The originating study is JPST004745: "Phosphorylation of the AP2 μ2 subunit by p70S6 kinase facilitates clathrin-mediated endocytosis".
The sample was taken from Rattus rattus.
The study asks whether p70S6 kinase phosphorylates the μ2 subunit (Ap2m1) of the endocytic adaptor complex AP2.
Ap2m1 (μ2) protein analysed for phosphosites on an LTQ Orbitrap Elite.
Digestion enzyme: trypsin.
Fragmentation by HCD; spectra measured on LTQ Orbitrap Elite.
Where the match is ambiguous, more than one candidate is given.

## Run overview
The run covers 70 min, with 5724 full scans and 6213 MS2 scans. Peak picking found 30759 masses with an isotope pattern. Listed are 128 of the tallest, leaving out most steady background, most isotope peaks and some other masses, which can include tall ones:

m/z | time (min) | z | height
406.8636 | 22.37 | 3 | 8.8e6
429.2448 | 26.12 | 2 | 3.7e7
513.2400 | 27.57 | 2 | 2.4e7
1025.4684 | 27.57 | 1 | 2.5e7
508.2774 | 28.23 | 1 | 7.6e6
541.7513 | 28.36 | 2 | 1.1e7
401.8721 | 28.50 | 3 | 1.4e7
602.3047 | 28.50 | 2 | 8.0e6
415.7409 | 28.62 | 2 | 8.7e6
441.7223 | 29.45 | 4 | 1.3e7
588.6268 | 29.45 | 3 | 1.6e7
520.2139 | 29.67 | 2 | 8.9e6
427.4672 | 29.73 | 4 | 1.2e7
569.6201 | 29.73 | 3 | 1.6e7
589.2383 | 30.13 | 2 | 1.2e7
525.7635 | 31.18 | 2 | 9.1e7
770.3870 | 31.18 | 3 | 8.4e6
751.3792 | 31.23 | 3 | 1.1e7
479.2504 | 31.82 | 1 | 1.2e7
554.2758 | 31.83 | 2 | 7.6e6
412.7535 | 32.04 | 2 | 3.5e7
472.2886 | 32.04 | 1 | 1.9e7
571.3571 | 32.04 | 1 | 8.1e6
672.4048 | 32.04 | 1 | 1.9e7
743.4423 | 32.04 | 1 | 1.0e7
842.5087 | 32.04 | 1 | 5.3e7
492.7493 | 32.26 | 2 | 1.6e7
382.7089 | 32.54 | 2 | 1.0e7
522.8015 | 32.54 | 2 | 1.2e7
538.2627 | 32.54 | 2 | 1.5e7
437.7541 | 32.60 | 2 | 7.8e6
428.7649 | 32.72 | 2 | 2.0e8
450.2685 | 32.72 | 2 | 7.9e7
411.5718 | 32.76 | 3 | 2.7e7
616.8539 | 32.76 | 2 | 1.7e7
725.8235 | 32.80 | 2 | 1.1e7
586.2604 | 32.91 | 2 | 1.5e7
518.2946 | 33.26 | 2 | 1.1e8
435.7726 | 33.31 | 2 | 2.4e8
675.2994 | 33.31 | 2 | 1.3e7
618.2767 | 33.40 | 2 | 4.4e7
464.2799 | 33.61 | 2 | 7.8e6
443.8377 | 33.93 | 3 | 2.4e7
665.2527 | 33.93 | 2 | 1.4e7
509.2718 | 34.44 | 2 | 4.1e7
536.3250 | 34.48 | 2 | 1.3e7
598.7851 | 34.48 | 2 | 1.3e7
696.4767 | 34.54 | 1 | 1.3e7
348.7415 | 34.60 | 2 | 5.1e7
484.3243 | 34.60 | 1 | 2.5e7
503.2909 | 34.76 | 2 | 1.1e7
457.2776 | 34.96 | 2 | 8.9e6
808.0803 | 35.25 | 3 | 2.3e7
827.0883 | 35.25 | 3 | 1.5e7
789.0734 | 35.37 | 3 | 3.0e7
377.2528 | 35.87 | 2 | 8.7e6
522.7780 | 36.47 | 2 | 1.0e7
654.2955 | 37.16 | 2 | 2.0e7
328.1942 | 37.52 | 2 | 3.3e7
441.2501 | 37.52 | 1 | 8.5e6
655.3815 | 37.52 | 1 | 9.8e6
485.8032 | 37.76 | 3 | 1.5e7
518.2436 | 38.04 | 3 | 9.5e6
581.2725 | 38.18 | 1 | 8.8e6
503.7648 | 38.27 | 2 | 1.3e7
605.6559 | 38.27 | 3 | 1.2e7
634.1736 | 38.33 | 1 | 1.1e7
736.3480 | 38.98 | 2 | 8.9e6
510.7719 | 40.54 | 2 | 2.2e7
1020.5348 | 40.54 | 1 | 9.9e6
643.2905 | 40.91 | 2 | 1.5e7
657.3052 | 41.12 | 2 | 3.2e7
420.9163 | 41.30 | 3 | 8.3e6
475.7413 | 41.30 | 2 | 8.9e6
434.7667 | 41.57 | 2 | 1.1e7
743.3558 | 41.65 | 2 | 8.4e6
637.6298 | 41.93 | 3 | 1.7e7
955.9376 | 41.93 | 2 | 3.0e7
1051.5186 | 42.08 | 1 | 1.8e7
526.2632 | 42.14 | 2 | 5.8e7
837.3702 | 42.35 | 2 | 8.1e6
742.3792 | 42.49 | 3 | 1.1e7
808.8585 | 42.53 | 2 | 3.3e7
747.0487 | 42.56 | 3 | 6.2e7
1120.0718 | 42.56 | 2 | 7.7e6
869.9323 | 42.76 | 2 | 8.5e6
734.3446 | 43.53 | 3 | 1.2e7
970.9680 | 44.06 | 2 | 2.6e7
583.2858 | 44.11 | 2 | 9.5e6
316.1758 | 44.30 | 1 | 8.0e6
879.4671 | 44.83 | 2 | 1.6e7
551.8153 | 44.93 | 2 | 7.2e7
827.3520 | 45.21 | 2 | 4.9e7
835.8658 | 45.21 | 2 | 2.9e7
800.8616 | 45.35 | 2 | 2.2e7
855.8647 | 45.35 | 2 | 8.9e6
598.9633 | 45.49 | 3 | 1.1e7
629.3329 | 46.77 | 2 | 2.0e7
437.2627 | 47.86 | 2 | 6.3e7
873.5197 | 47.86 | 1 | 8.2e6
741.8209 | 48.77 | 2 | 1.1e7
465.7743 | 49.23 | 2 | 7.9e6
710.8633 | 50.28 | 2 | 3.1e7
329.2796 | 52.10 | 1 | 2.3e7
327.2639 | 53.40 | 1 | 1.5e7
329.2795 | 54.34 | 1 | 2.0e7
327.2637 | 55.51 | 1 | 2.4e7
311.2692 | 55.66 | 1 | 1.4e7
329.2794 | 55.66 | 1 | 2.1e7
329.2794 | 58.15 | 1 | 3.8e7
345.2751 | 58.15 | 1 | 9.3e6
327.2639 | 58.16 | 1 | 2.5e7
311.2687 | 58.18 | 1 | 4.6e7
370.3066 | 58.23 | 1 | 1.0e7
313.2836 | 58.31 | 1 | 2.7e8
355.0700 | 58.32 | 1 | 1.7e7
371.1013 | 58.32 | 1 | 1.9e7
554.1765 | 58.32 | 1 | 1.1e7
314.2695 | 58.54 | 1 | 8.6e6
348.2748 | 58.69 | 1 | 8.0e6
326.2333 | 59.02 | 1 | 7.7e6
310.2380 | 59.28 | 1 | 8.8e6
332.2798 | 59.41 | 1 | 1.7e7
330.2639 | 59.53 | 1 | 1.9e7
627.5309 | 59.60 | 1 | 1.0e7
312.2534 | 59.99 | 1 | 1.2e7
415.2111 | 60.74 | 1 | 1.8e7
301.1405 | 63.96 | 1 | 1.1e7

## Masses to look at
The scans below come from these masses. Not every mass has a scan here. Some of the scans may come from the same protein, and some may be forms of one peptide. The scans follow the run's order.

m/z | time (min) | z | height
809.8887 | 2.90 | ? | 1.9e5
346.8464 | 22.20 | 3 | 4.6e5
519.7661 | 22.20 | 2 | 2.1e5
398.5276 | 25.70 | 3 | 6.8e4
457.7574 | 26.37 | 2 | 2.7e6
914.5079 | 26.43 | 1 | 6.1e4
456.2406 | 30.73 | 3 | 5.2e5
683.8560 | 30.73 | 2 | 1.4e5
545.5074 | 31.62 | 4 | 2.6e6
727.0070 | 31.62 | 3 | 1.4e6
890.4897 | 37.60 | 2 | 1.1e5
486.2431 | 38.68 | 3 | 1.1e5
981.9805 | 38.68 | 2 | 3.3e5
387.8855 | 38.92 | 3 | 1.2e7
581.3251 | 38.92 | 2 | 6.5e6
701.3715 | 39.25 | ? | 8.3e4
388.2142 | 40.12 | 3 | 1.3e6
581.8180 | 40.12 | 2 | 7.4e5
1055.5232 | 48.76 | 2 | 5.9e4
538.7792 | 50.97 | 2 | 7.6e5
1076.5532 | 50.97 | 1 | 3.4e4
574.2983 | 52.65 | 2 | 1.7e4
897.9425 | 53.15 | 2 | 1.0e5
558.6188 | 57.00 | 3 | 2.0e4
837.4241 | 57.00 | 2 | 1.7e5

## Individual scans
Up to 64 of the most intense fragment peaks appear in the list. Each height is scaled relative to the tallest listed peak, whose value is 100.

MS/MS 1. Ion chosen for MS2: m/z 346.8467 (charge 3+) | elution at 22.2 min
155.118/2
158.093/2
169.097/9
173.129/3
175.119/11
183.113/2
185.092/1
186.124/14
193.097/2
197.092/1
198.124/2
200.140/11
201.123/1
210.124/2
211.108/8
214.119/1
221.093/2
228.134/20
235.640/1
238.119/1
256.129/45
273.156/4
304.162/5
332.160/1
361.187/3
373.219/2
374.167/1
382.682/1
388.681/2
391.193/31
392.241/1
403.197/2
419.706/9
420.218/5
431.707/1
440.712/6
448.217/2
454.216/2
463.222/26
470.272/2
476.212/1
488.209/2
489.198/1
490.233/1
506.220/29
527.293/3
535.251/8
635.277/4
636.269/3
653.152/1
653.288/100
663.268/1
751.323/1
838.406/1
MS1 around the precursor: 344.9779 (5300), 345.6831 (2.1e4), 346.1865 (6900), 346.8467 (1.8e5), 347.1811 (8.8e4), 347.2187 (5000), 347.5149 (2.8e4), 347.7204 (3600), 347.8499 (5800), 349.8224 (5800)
Best hit: LSK(cam)FDSER
Confidence: 90%
Could also be: none
Protein: AP-2 complex subunit mu (Ap2m1, P84092, Rattus norvegicus)
Ion assignments: y1 = 175.119 | y2 = 304.162 | y3 = 391.193 | y4 = 506.220 | y5 = 653.288 | y6 = 838.406 | y6^2+ = 419.706 | y7^2+ = 463.222 | b2 = 201.123 | y1-NH3 = 158.093 | y3-NH3 = 374.167 | y4-H2O = 488.209 | y4-NH3 = 489.198 | y5-H2O = 635.277 | y7-H2O^2+ = 454.216 | b2-H2O = 183.113 | a2 = 173.129 | int(SK(cam)) = 273.156 | int(K(cam)FD) = 448.217 | int(SK(cam)FD) = 535.251

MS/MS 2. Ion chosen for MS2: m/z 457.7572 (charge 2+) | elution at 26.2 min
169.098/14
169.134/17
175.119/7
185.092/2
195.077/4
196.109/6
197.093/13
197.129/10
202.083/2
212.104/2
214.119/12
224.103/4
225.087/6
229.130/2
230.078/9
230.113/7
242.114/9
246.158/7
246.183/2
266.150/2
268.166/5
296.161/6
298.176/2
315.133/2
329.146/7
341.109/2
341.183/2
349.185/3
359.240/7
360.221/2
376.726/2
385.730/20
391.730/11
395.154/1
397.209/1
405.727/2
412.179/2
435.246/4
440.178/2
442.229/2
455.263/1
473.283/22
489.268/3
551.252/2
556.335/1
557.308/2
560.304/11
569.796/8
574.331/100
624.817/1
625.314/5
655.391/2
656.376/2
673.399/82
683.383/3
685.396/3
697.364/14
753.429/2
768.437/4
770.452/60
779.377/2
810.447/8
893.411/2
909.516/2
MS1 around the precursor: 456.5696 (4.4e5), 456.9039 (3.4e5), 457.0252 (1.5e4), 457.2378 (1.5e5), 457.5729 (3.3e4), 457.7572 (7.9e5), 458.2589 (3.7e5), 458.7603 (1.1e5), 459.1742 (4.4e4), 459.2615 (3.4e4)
Best hit: (cam)-SPVTNIAR
Confidence: 85%
Could also be: none
Protein: AP-2 complex subunit mu (Ap2m1, P84092, Rattus norvegicus)
Ion assignments: y1 = 175.119 | y2 = 246.158 | y3 = 359.240 | y4 = 473.283 | y5 = 574.331 | y6 = 673.399 | y7 = 770.452 | y7^2+ = 385.730 | b2 = 242.114 | b3 = 341.183 | b4 = 442.229 | y2-NH3 = 229.130 | y5-NH3 = 557.308 | y6-H2O = 655.391 | y6-NH3 = 656.376 | y7-NH3 = 753.429 | y7-H2O^2+ = 376.726 | b2-H2O = 224.103 | a2 = 214.119 | int(PV-CO) = 169.134 | int(PV) = 197.129 | int(PVT) = 298.176

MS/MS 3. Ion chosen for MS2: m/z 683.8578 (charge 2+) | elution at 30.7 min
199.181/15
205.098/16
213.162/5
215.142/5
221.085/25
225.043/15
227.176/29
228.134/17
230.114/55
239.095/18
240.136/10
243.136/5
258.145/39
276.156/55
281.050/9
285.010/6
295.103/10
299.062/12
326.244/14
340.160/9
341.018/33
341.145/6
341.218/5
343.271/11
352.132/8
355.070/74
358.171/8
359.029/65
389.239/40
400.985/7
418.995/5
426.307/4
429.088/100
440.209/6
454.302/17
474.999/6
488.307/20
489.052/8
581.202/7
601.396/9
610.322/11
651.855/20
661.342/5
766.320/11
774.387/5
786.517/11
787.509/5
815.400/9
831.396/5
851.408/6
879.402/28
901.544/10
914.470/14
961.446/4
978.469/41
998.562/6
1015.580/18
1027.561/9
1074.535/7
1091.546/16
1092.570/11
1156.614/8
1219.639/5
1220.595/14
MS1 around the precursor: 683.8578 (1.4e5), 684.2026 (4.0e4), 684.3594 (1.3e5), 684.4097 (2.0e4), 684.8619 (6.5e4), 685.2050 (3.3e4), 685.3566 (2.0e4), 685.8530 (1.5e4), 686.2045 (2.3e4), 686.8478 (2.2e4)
Best hit: FGM(ox)NDK(cam)IVIEK
Confidence: 90%
Could also be: none
Protein: AP-2 complex subunit mu (Ap2m1, P84092, Rattus norvegicus)
Ion assignments: y2 = 276.156 | y3 = 389.239 | y4 = 488.307 | y5 = 601.396 | y6 = 786.517 | y7 = 901.544 | y8 = 1015.580 | y10 = 1219.639 | y10^2+ = 610.322 | b2 = 205.098 | b3 = 352.132 | b5 = 581.202 | b6 = 766.320 | b7 = 879.402 | b7^2+ = 440.209 | b8 = 978.469 | b9 = 1091.546 | b10 = 1220.595 | y2-H2O = 258.145 | y8-NH3 = 998.562 | b7-CH4SO = 815.400 | b8-CH4SO = 914.470 | b8-NH3 = 961.446 | b9-CH4SO = 1027.561 | b9-NH3 = 1074.535 | a7 = 851.408 | p-CH4SO^2+ = 651.855 | int(IVI) = 326.244

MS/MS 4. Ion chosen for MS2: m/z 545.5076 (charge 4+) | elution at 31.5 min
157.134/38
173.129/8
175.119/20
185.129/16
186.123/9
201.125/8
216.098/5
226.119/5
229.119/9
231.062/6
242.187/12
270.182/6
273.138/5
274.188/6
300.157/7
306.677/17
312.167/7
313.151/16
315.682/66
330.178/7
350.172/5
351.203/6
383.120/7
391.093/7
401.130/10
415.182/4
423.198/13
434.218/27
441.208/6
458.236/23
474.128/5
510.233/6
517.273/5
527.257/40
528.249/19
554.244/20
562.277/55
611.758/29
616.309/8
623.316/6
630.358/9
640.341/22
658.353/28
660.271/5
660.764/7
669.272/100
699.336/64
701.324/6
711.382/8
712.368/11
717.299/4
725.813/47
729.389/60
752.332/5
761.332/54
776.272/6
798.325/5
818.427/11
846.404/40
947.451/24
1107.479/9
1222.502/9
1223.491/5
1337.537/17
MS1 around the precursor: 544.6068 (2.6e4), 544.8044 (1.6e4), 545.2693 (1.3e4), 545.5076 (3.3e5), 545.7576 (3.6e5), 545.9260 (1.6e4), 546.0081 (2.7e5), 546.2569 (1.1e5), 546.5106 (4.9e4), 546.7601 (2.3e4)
Best hit: SGK(cam)QSIAIDDC(cam)TFHQC(cam)VR
Confidence: 40%
Could also be: (cam)-SGKQSIAIDDC(cam)TFHQC(cam)VR, 30%
The fragments leave the site open.
Protein: AP-2 complex subunit mu (Ap2m1, P84092, Rattus norvegicus), if the peptide is right
Ion assignments (best match): y1 = 175.119 | y2 = 274.188 | y3 = 434.218 | y4 = 562.277 | y5 = 699.336 | y5^2+ = 350.172 | y6 = 846.404 | y7 = 947.451 | y8 = 1107.479 | y8^2+ = 554.244 | y9 = 1222.502 | y9^2+ = 611.758 | y10 = 1337.537 | y10^2+ = 669.272 | y11^2+ = 725.813 | y12^2+ = 761.332 | b3 = 330.178 | b4 = 458.236 | b5^2+ = 273.138 | b6 = 658.353 | b7 = 729.389 | y10-H2O^2+ = 660.271 | y10-NH3^2+ = 660.764 | y11-NH3^2+ = 717.299 | y12-H2O^2+ = 752.332 | b3-H2O = 312.167 | b3-NH3 = 313.151 | b4-NH3 = 441.208 | b5-H2O = 527.257 | b6-H2O = 640.341 | b7-H2O = 711.382 | b7-NH3 = 712.368 | a6 = 630.358 | int(IA-CO) = 157.134 | int(SI-CO) = 173.129 | int(IA) = 185.129 | int(SI) = 201.125 | int(QS) = 216.098 | int(ID) = 229.119 | int(DD) = 231.062 | int(AID) = 300.157 | int(DDC(cam)) = 391.093 | int(AIDD) = 415.182

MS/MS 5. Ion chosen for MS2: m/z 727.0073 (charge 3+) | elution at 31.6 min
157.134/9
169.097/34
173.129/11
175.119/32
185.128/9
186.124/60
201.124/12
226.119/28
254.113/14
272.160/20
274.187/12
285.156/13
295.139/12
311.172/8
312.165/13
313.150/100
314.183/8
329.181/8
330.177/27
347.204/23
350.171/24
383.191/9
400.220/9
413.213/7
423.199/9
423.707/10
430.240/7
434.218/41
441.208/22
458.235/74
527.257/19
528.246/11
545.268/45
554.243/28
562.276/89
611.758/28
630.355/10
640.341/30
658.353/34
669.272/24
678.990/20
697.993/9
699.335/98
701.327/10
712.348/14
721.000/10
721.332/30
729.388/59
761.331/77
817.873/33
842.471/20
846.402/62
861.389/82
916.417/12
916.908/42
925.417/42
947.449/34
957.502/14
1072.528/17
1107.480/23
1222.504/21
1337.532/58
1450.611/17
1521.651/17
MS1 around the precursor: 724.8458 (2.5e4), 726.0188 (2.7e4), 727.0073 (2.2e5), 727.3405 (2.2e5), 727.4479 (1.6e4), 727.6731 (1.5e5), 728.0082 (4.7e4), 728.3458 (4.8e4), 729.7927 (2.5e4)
Best hit: (cam)-SGKQSIAIDDC(cam)TFHQC(cam)VR
Confidence: 55%
Could also be: SGK(cam)QSIAIDDC(cam)TFHQC(cam)VR, 15%
The fragments leave the site open.
Protein: AP-2 complex subunit mu (Ap2m1, P84092, Rattus norvegicus), if the peptide is right
Ion assignments (best match): y1 = 175.119 | y2 = 274.187 | y3 = 434.218 | y4 = 562.276 | y5 = 699.335 | y5^2+ = 350.171 | y6 = 846.402 | y6^2+ = 423.707 | y7 = 947.449 | y8 = 1107.480 | y8^2+ = 554.243 | y9 = 1222.504 | y9^2+ = 611.758 | y10 = 1337.532 | y10^2+ = 669.272 | y11 = 1450.611 | y12 = 1521.651 | y12^2+ = 761.331 | y13^2+ = 817.873 | y14^2+ = 861.389 | y15^2+ = 925.417 | y17^3+ = 678.990 | b3 = 330.177 | b4 = 458.235 | b5 = 545.268 | b6 = 658.353 | b7 = 729.388 | b8 = 842.471 | b9 = 957.502 | b10 = 1072.528 | y15-H2O^2+ = 916.417 | y15-NH3^2+ = 916.908 | b3-H2O = 312.165 | b3-NH3 = 313.150 | b4-NH3 = 441.208 | b5-H2O = 527.257 | b6-H2O = 640.341 | a4 = 430.240 | a6 = 630.355 | p-H2O^3+ = 721.000 | p-NH3^3+ = 721.332 | int(IA-CO) = 157.134 | int(SI-CO) = 173.129 | int(IA) = 185.128 | int(GK) = 186.124 | int(SI) = 201.124 | int(SIA) = 272.160 | int(QSI-H2O) = 311.172 | int(GKQ) = 314.183 | int(QSI) = 329.181 | int(QSIA) = 400.220

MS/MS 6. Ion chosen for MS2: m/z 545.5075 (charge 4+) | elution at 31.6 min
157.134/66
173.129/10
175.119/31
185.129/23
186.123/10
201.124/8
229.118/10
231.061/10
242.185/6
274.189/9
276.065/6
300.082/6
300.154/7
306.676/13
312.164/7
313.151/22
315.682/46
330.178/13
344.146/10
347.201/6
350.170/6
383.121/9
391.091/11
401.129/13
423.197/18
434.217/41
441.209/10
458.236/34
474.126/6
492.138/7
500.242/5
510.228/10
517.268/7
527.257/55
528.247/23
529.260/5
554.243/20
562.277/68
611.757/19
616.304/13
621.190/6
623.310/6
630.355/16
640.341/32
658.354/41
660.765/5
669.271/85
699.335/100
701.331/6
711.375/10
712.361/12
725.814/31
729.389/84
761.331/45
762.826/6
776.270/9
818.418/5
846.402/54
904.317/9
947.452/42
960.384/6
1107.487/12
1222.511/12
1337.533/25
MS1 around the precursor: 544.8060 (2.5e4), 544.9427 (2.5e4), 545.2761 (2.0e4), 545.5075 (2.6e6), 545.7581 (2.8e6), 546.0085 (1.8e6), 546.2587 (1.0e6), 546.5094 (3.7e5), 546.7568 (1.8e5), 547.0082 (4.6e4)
Best hit: (cam)-SGKQSIAIDDC(cam)TFHQC(cam)VR
Confidence: 40%
Could also be: SGK(cam)QSIAIDDC(cam)TFHQC(cam)VR, 35%
The fragments leave the site open.
Protein: AP-2 complex subunit mu (Ap2m1, P84092, Rattus norvegicus), if the peptide is right
Ion assignments (best match): y1 = 175.119 | y2 = 274.189 | y3 = 434.217 | y4 = 562.277 | y5 = 699.335 | y5^2+ = 350.170 | y6 = 846.402 | y7 = 947.452 | y8 = 1107.487 | y8^2+ = 554.243 | y9 = 1222.511 | y9^2+ = 611.757 | y10 = 1337.533 | y10^2+ = 669.271 | y11^2+ = 725.814 | y12^2+ = 761.331 | b3 = 330.178 | b4 = 458.236 | b6 = 658.354 | b7 = 729.389 | y10-NH3^2+ = 660.765 | b3-H2O = 312.164 | b3-NH3 = 313.151 | b4-NH3 = 441.209 | b5-H2O = 527.257 | b5-NH3 = 528.247 | b6-H2O = 640.341 | b7-H2O = 711.375 | b7-NH3 = 712.361 | a6 = 630.355 | int(IA-CO) = 157.134 | int(SI-CO) = 173.129 | int(IA) = 185.129 | int(GK) = 186.123 | int(SI) = 201.124 | int(ID) = 229.118 | int(DD) = 231.061 | int(DC(cam)) = 276.065 | int(AID) = 300.154 | int(IDD) = 344.146 | int(DDC(cam)) = 391.091 | int(DDC(cam)T) = 492.138

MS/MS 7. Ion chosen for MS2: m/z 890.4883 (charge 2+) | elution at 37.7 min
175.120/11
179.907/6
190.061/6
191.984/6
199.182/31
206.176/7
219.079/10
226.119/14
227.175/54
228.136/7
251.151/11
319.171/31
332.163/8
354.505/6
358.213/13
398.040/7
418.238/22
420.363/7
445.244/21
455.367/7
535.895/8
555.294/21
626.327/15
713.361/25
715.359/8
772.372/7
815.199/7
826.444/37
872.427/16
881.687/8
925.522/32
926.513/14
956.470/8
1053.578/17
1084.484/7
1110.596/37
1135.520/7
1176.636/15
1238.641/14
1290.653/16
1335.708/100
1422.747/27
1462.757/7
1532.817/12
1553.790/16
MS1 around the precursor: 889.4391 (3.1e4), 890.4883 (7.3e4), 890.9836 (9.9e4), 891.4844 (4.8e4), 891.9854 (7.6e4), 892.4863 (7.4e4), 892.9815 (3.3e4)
Best hit: LLMSPQGQVLSAHVSGR
Confidence: 90%
Could also be: none
Protein: AP-2 complex subunit mu (Ap2m1, P84092, Rattus norvegicus)
Ion assignments: y1 = 175.120 | y3 = 319.171 | y4 = 418.238 | y5 = 555.294 | y6 = 626.327 | y7 = 713.361 | y8 = 826.444 | y9 = 925.522 | y10 = 1053.578 | y11 = 1110.596 | y12 = 1238.641 | y13 = 1335.708 | y14 = 1422.747 | y15 = 1553.790 | b2 = 227.175 | b3 = 358.213 | b4 = 445.244 | a2 = 199.182 | int(MS) = 219.079 | int(PQ) = 226.119 | int(LMS) = 332.163

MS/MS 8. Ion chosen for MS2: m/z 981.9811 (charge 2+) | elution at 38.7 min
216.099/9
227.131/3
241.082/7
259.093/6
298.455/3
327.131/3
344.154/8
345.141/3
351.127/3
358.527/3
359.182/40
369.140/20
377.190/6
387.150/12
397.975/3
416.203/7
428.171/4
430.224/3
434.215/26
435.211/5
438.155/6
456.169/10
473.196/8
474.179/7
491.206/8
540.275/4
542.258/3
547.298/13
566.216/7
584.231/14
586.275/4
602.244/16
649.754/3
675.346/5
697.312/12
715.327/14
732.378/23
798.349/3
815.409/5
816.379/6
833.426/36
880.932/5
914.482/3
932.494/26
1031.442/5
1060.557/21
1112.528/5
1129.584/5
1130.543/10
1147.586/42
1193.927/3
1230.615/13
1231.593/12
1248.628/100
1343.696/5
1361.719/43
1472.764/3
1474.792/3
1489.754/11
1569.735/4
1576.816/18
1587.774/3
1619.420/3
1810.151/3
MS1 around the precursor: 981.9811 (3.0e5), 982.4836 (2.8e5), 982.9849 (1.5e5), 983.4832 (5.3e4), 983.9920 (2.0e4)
Best hit: EEQSQITSQVTGQIGW(ox)R
Confidence: 75%
Could also be: none
Protein: AP-2 complex subunit mu (Ap2m1, P84092, Rattus norvegicus), if the peptide is right
Ion assignments: y2 = 377.190 | y3 = 434.215 | y4 = 547.298 | y5 = 675.346 | y6 = 732.378 | y7 = 833.426 | y8 = 932.494 | y9 = 1060.557 | y10 = 1147.586 | y11 = 1248.628 | y12 = 1361.719 | y13 = 1489.754 | y14 = 1576.816 | b2 = 259.093 | b3 = 387.150 | b4 = 474.179 | b5 = 602.244 | b6 = 715.327 | b7 = 816.379 | b10 = 1130.543 | b11 = 1231.593 | y2-H2O = 359.182 | y3-H2O = 416.203 | y7-H2O = 815.409 | y8-H2O = 914.482 | y10-H2O = 1129.584 | y11-H2O = 1230.615 | y12-H2O = 1343.696 | y13-NH3 = 1472.764 | b2-H2O = 241.082 | b3-H2O = 369.140 | b4-H2O = 456.169 | b5-H2O = 584.231 | b6-H2O = 697.312 | b7-H2O = 798.349 | b10-H2O = 1112.528 | b15-NH3 = 1569.735 | int(QS) = 216.099 | int(EQS-H2O) = 327.131 | int(QSQ) = 344.154 | int(EQS) = 345.141 | int(EQSQ) = 473.196

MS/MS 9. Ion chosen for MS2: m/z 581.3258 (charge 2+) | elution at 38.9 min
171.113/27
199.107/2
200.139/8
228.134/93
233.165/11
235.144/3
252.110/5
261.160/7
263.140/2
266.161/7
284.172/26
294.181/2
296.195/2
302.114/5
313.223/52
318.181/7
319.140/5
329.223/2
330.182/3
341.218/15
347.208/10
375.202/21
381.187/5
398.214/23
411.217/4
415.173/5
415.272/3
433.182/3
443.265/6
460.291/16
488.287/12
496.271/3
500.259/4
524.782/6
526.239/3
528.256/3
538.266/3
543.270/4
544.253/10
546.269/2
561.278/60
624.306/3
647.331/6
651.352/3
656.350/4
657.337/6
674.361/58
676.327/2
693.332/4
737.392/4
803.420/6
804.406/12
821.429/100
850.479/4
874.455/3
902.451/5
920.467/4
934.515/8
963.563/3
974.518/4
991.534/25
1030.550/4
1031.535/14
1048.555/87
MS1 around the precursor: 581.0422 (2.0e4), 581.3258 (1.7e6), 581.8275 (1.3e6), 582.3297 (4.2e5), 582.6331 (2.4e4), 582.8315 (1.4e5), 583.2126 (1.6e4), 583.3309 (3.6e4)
Best hit: IGGLFIYNHK
Confidence: 99%
Could also be: none
Protein: AP-2 complex subunit mu (Ap2m1, P84092, Rattus norvegicus)
Ion assignments: y2 = 284.172 | y3 = 398.214 | y4 = 561.278 | y5 = 674.361 | y6 = 821.429 | y6^2+ = 411.217 | y7 = 934.515 | y8 = 991.534 | y8^2+ = 496.271 | y9 = 1048.555 | y9^2+ = 524.782 | b2 = 171.113 | b3 = 228.134 | b4 = 341.218 | b5 = 488.287 | y2-H2O = 266.161 | y3-NH3 = 381.187 | y4-H2O = 543.270 | y4-NH3 = 544.253 | y5-NH3 = 657.337 | y6-NH3 = 804.406 | y8-NH3 = 974.518 | y9-NH3 = 1031.535 | a3 = 200.139 | a4 = 313.223 | a5 = 460.291 | int(LF-CO) = 233.165 | int(NH) = 252.110 | int(LF) = 261.160 | int(GLF) = 318.181 | int(GGLF) = 375.202 | int(YNH) = 415.173 | int(IYNH) = 528.256 | int(FIYN) = 538.266

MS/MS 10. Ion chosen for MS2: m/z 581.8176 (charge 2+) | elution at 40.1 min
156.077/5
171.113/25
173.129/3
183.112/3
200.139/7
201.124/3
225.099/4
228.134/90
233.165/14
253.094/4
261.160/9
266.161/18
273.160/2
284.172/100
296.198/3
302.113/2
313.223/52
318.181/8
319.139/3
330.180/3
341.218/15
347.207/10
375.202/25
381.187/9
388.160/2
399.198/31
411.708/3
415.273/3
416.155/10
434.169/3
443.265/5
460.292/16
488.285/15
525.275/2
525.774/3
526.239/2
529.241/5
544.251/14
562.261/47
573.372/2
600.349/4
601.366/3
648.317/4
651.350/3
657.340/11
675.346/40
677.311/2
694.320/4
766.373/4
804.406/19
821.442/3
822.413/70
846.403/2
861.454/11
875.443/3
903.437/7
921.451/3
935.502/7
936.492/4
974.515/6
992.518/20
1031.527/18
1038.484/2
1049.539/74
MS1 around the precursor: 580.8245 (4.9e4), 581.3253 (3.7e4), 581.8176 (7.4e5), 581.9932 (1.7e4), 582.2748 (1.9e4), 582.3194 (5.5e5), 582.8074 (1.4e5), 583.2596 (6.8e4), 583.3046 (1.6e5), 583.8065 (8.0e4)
Compared with scan 9, this peptide measures about 0.98 Da heavier. Recurring here: scan 9's b2, b3, b4, b5 and y2. Shifted by that mass, divided by the ion's charge: scan 9's y3 to 399.198, y4 to 562.261, y5 to 675.346, y6 to 822.413, y6^2+ to 411.708.
Best hit: IGGLFIYN(deam)HK
Confidence: 99%
Could also be: none
Protein: AP-2 complex subunit mu (Ap2m1, P84092, Rattus norvegicus)
Ion assignments: y2 = 284.172 | y3 = 399.198 | y4 = 562.261 | y5 = 675.346 | y6 = 822.413 | y6^2+ = 411.708 | y7 = 935.502 | y8 = 992.518 | y9 = 1049.539 | y9^2+ = 525.275 | b2 = 171.113 | b3 = 228.134 | b4 = 341.218 | b5 = 488.285 | b6 = 601.366 | y2-H2O = 266.161 | y3-H2O = 381.187 | y4-H2O = 544.251 | b8-H2O = 861.454 | a3 = 200.139 | a4 = 313.223 | a5 = 460.292 | a6 = 573.372 | int(N(deam)H-CO) = 225.099 | int(LF-CO) = 233.165 | int(N(deam)H) = 253.094 | int(LF) = 261.160 | int(GLF) = 318.181 | int(GGLF) = 375.202 | int(YN(deam)H) = 416.155 | int(IYN(deam)H) = 529.241 | y9^2+ 13C = 525.774

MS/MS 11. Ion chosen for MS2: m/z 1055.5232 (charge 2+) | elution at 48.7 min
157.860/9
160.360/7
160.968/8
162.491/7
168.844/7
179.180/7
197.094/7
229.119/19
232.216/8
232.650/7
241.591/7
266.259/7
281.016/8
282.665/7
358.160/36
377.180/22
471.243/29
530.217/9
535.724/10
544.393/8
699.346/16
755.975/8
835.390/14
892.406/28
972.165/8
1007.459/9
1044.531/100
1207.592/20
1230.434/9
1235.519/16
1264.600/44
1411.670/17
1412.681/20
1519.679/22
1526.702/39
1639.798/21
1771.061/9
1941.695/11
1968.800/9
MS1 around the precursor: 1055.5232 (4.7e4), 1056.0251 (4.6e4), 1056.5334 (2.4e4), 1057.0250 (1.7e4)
Best hit: LDEILDFGYPQNSETGALK
Confidence: 90%
Could also be: none
Protein: AP-2 complex subunit mu (Ap2m1, P84092, Rattus norvegicus)
Ion assignments: y10 = 1044.531 | y11 = 1207.592 | y12 = 1264.600 | y13 = 1411.670 | y14 = 1526.702 | y15 = 1639.798 | b2 = 229.119 | b3 = 358.160 | b4 = 471.243 | b6 = 699.346 | y13 13C = 1412.681

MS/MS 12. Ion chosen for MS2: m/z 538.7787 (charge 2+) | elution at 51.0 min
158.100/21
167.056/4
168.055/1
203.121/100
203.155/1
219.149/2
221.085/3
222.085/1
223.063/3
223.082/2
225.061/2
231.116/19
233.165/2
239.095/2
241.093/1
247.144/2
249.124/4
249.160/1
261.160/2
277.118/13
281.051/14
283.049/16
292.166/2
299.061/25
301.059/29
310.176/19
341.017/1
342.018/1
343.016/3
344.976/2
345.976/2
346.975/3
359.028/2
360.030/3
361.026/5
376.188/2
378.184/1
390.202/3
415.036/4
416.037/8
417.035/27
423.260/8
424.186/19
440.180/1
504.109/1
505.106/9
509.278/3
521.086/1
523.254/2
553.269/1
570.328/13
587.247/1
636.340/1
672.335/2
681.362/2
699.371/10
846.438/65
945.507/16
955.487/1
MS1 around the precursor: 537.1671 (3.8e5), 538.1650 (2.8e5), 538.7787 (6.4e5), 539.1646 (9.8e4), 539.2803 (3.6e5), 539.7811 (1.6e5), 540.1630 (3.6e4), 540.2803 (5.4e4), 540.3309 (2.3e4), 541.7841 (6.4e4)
Best hit: MVFEFLYK
Confidence: 99%
Could also be: none
Protein: AP-2 complex subunit mu (Ap2m1, P84092, Rattus norvegicus)
Ion assignments: y2 = 310.176 | y3 = 423.260 | y4 = 570.328 | y5 = 699.371 | y6 = 846.438 | y7 = 945.507 | b2 = 231.116 | b3 = 378.184 | y2-H2O = 292.166 | y5-H2O = 681.362 | a2 = 203.121 | int(VF-CO) = 219.149 | int(FL-CO) = 233.165 | int(VF) = 247.144 | int(FE-CO) = 249.124 | int(FL) = 261.160 | int(FE) = 277.118 | int(VFE) = 376.188 | int(EFL) = 390.202 | int(FEF) = 424.186 | int(VFEF) = 523.254 | int(EFLY) = 553.269

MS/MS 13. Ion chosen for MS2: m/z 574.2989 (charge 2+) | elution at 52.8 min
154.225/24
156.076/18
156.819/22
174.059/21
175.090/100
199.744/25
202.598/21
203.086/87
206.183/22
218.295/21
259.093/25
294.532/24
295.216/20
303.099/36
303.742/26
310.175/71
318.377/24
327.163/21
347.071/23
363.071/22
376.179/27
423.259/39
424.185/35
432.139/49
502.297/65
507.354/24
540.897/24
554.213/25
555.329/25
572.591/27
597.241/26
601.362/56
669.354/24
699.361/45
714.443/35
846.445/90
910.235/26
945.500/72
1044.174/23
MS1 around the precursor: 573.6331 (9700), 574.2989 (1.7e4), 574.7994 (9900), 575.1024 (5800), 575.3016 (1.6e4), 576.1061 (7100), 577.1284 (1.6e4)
Against scan 12, the neutral mass is about 71.04 Da heavier. Shared peaks include scan 12's y2, y3, y5, y6 and y7.
Best hit: AMVFEFLYK
Confidence: 99%
Could also be: none
Protein: AP-2 complex subunit mu (Ap2m1, P84092, Rattus norvegicus)
Ion assignments: y2 = 310.175 | y3 = 423.259 | y5 = 699.361 | y6 = 846.445 | y7 = 945.500 | b2 = 203.086 | a2 = 175.090 | int(FEF) = 424.185

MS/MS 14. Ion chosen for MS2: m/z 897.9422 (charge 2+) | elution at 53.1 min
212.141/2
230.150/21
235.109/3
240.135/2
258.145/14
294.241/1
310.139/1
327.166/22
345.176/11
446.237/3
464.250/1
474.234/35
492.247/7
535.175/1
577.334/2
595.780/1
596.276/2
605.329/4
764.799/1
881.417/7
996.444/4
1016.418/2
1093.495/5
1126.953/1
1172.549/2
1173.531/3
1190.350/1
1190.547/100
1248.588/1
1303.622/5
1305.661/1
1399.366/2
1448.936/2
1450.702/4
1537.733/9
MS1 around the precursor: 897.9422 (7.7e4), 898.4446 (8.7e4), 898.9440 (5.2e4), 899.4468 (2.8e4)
Best hit: (cam)-SISFIPPDGEFELMR
Confidence: 70%
Could also be: none
Protein: AP-2 complex subunit mu (Ap2m1, P84092, Rattus norvegicus), if the peptide is right
Ion assignments: y7 = 881.417 | y8 = 996.444 | y9 = 1093.495 | y10 = 1190.547 | y10^2+ = 595.780 | y11 = 1303.622 | y12 = 1450.702 | y13 = 1537.733 | b2 = 258.145 | b3 = 345.176 | b4 = 492.247 | b5 = 605.329 | y10-H2O = 1172.549 | y10-NH3 = 1173.531 | b2-H2O = 240.135 | b3-H2O = 327.166 | b4-H2O = 474.234 | a2 = 230.150 | a4 = 464.250 | a5 = 577.334 | int(SF) = 235.109 | int(PPD) = 310.139

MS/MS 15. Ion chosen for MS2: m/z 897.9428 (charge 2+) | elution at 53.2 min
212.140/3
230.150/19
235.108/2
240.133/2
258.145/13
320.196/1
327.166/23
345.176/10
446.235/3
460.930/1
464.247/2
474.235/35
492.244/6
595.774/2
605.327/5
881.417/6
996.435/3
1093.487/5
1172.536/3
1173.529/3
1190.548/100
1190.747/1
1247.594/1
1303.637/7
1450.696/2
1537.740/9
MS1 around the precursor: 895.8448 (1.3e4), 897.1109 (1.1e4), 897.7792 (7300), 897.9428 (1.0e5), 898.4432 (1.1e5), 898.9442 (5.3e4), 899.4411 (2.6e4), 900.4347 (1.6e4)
Best hit: (cam)-SISFIPPDGEFELMR
Confidence: 70%
Could also be: none
Protein: AP-2 complex subunit mu (Ap2m1, P84092, Rattus norvegicus), if the peptide is right
Ion assignments: y7 = 881.417 | y8 = 996.435 | y9 = 1093.487 | y10 = 1190.548 | y10^2+ = 595.774 | y11 = 1303.637 | y12 = 1450.696 | y13 = 1537.740 | b2 = 258.145 | b3 = 345.176 | b4 = 492.244 | b5 = 605.327 | b11 = 1247.594 | y10-H2O = 1172.536 | y10-NH3 = 1173.529 | b2-H2O = 240.133 | b3-H2O = 327.166 | b4-H2O = 474.235 | a2 = 230.150 | a4 = 464.247 | int(SF) = 235.108

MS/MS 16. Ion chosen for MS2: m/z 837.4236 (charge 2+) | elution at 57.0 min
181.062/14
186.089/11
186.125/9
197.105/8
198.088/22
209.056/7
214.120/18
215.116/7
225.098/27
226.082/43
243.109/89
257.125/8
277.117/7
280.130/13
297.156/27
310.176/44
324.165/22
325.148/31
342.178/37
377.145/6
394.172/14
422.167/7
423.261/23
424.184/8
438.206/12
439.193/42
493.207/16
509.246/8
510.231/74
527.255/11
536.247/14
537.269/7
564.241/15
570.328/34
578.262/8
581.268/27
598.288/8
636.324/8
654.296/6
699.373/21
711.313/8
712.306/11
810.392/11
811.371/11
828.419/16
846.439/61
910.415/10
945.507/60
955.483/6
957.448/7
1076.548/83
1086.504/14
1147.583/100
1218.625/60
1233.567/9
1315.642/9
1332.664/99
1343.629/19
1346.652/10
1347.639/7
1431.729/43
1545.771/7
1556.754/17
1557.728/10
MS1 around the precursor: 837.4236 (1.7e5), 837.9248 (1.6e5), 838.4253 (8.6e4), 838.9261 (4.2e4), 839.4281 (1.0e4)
Relative to scan 13, this peptide measures about 526.25 Da heavier. The peaks in common include scan 13's y2, y3, y5, y6 and y7.
Best hit: QNVNAAMVFEFLYK
Confidence: 99%
Could also be: none
Protein: AP-2 complex subunit mu (Ap2m1, P84092, Rattus norvegicus)
Ion assignments: y2 = 310.176 | y3 = 423.261 | y4 = 570.328 | y5 = 699.373 | y6 = 846.439 | y7 = 945.507 | y8 = 1076.548 | y9 = 1147.583 | y10 = 1218.625 | y11 = 1332.664 | y12 = 1431.729 | y13 = 1545.771 | b2 = 243.109 | b3 = 342.178 | b5 = 527.255 | b6 = 598.288 | y11-NH3 = 1315.642 | b2-H2O = 225.098 | b2-NH3 = 226.082 | b3-H2O = 324.165 | b3-NH3 = 325.148 | b4-H2O = 438.206 | b4-NH3 = 439.193 | b5-H2O = 509.246 | b5-NH3 = 510.231 | b6-NH3 = 581.268 | b7-H2O = 711.313 | b7-NH3 = 712.306 | b8-H2O = 810.392 | b8-NH3 = 811.371 | b9-H2O = 957.448 | b10-H2O = 1086.504 | b11-H2O = 1233.567 | b12-H2O = 1346.652 | b12-NH3 = 1347.639 | a2 = 215.116 | int(NA) = 186.089 | int(NV-CO) = 186.125 | int(NV) = 214.120 | int(NAA) = 257.125 | int(FE) = 277.117 | int(FEF) = 424.184 | int(FEFL) = 537.269

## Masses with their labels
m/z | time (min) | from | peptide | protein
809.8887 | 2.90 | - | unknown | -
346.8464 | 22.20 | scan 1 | LSK(cam)FDSER | Ap2m1
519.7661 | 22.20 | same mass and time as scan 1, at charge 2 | LSK(cam)FDSER | Ap2m1
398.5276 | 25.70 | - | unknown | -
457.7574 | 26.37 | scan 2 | (cam)-SPVTNIAR | Ap2m1
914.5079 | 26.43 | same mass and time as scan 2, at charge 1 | (cam)-SPVTNIAR | Ap2m1
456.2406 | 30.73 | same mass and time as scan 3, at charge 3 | FGM(ox)NDK(cam)IVIEK | Ap2m1
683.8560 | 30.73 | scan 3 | FGM(ox)NDK(cam)IVIEK | Ap2m1
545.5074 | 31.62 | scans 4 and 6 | SGK(cam)QSIAIDDC(cam)TFHQC(cam)VR (only a guess) | Ap2m1, if the peptide is right
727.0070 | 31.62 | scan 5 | (cam)-SGKQSIAIDDC(cam)TFHQC(cam)VR (uncertain) | Ap2m1, if the peptide is right
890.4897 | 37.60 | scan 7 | LLMSPQGQVLSAHVSGR | Ap2m1
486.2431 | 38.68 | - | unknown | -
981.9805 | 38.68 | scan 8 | EEQSQITSQVTGQIGW(ox)R (uncertain) | Ap2m1, if the peptide is right
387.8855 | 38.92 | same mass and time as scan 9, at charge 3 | IGGLFIYNHK | Ap2m1
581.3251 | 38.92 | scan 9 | IGGLFIYNHK | Ap2m1
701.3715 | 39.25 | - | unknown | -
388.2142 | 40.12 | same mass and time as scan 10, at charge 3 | IGGLFIYN(deam)HK | Ap2m1
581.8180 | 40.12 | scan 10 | IGGLFIYN(deam)HK | Ap2m1
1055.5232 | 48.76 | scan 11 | LDEILDFGYPQNSETGALK | Ap2m1
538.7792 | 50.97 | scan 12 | MVFEFLYK | Ap2m1
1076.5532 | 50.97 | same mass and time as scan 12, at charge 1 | MVFEFLYK | Ap2m1
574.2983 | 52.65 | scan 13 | AMVFEFLYK | Ap2m1
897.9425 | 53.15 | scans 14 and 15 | (cam)-SISFIPPDGEFELMR (uncertain) | Ap2m1, if the peptide is right
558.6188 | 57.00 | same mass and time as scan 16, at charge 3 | QNVNAAMVFEFLYK | Ap2m1
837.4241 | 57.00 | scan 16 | QNVNAAMVFEFLYK | Ap2m1

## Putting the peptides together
- Scans 1, 2, 3, 7, 9, 10, 11, 12, 13 and 16: 9 peptides of AP-2 complex subunit mu (Ap2m1, P84092, Rattus norvegicus). These scans cover residues 2-11, 45-52, 71-84, 112-130, 183-199, 214-224 and 254-261 of its 435 residues. Scans 4, 5, 6, 8, 14 and 15 may belong here too.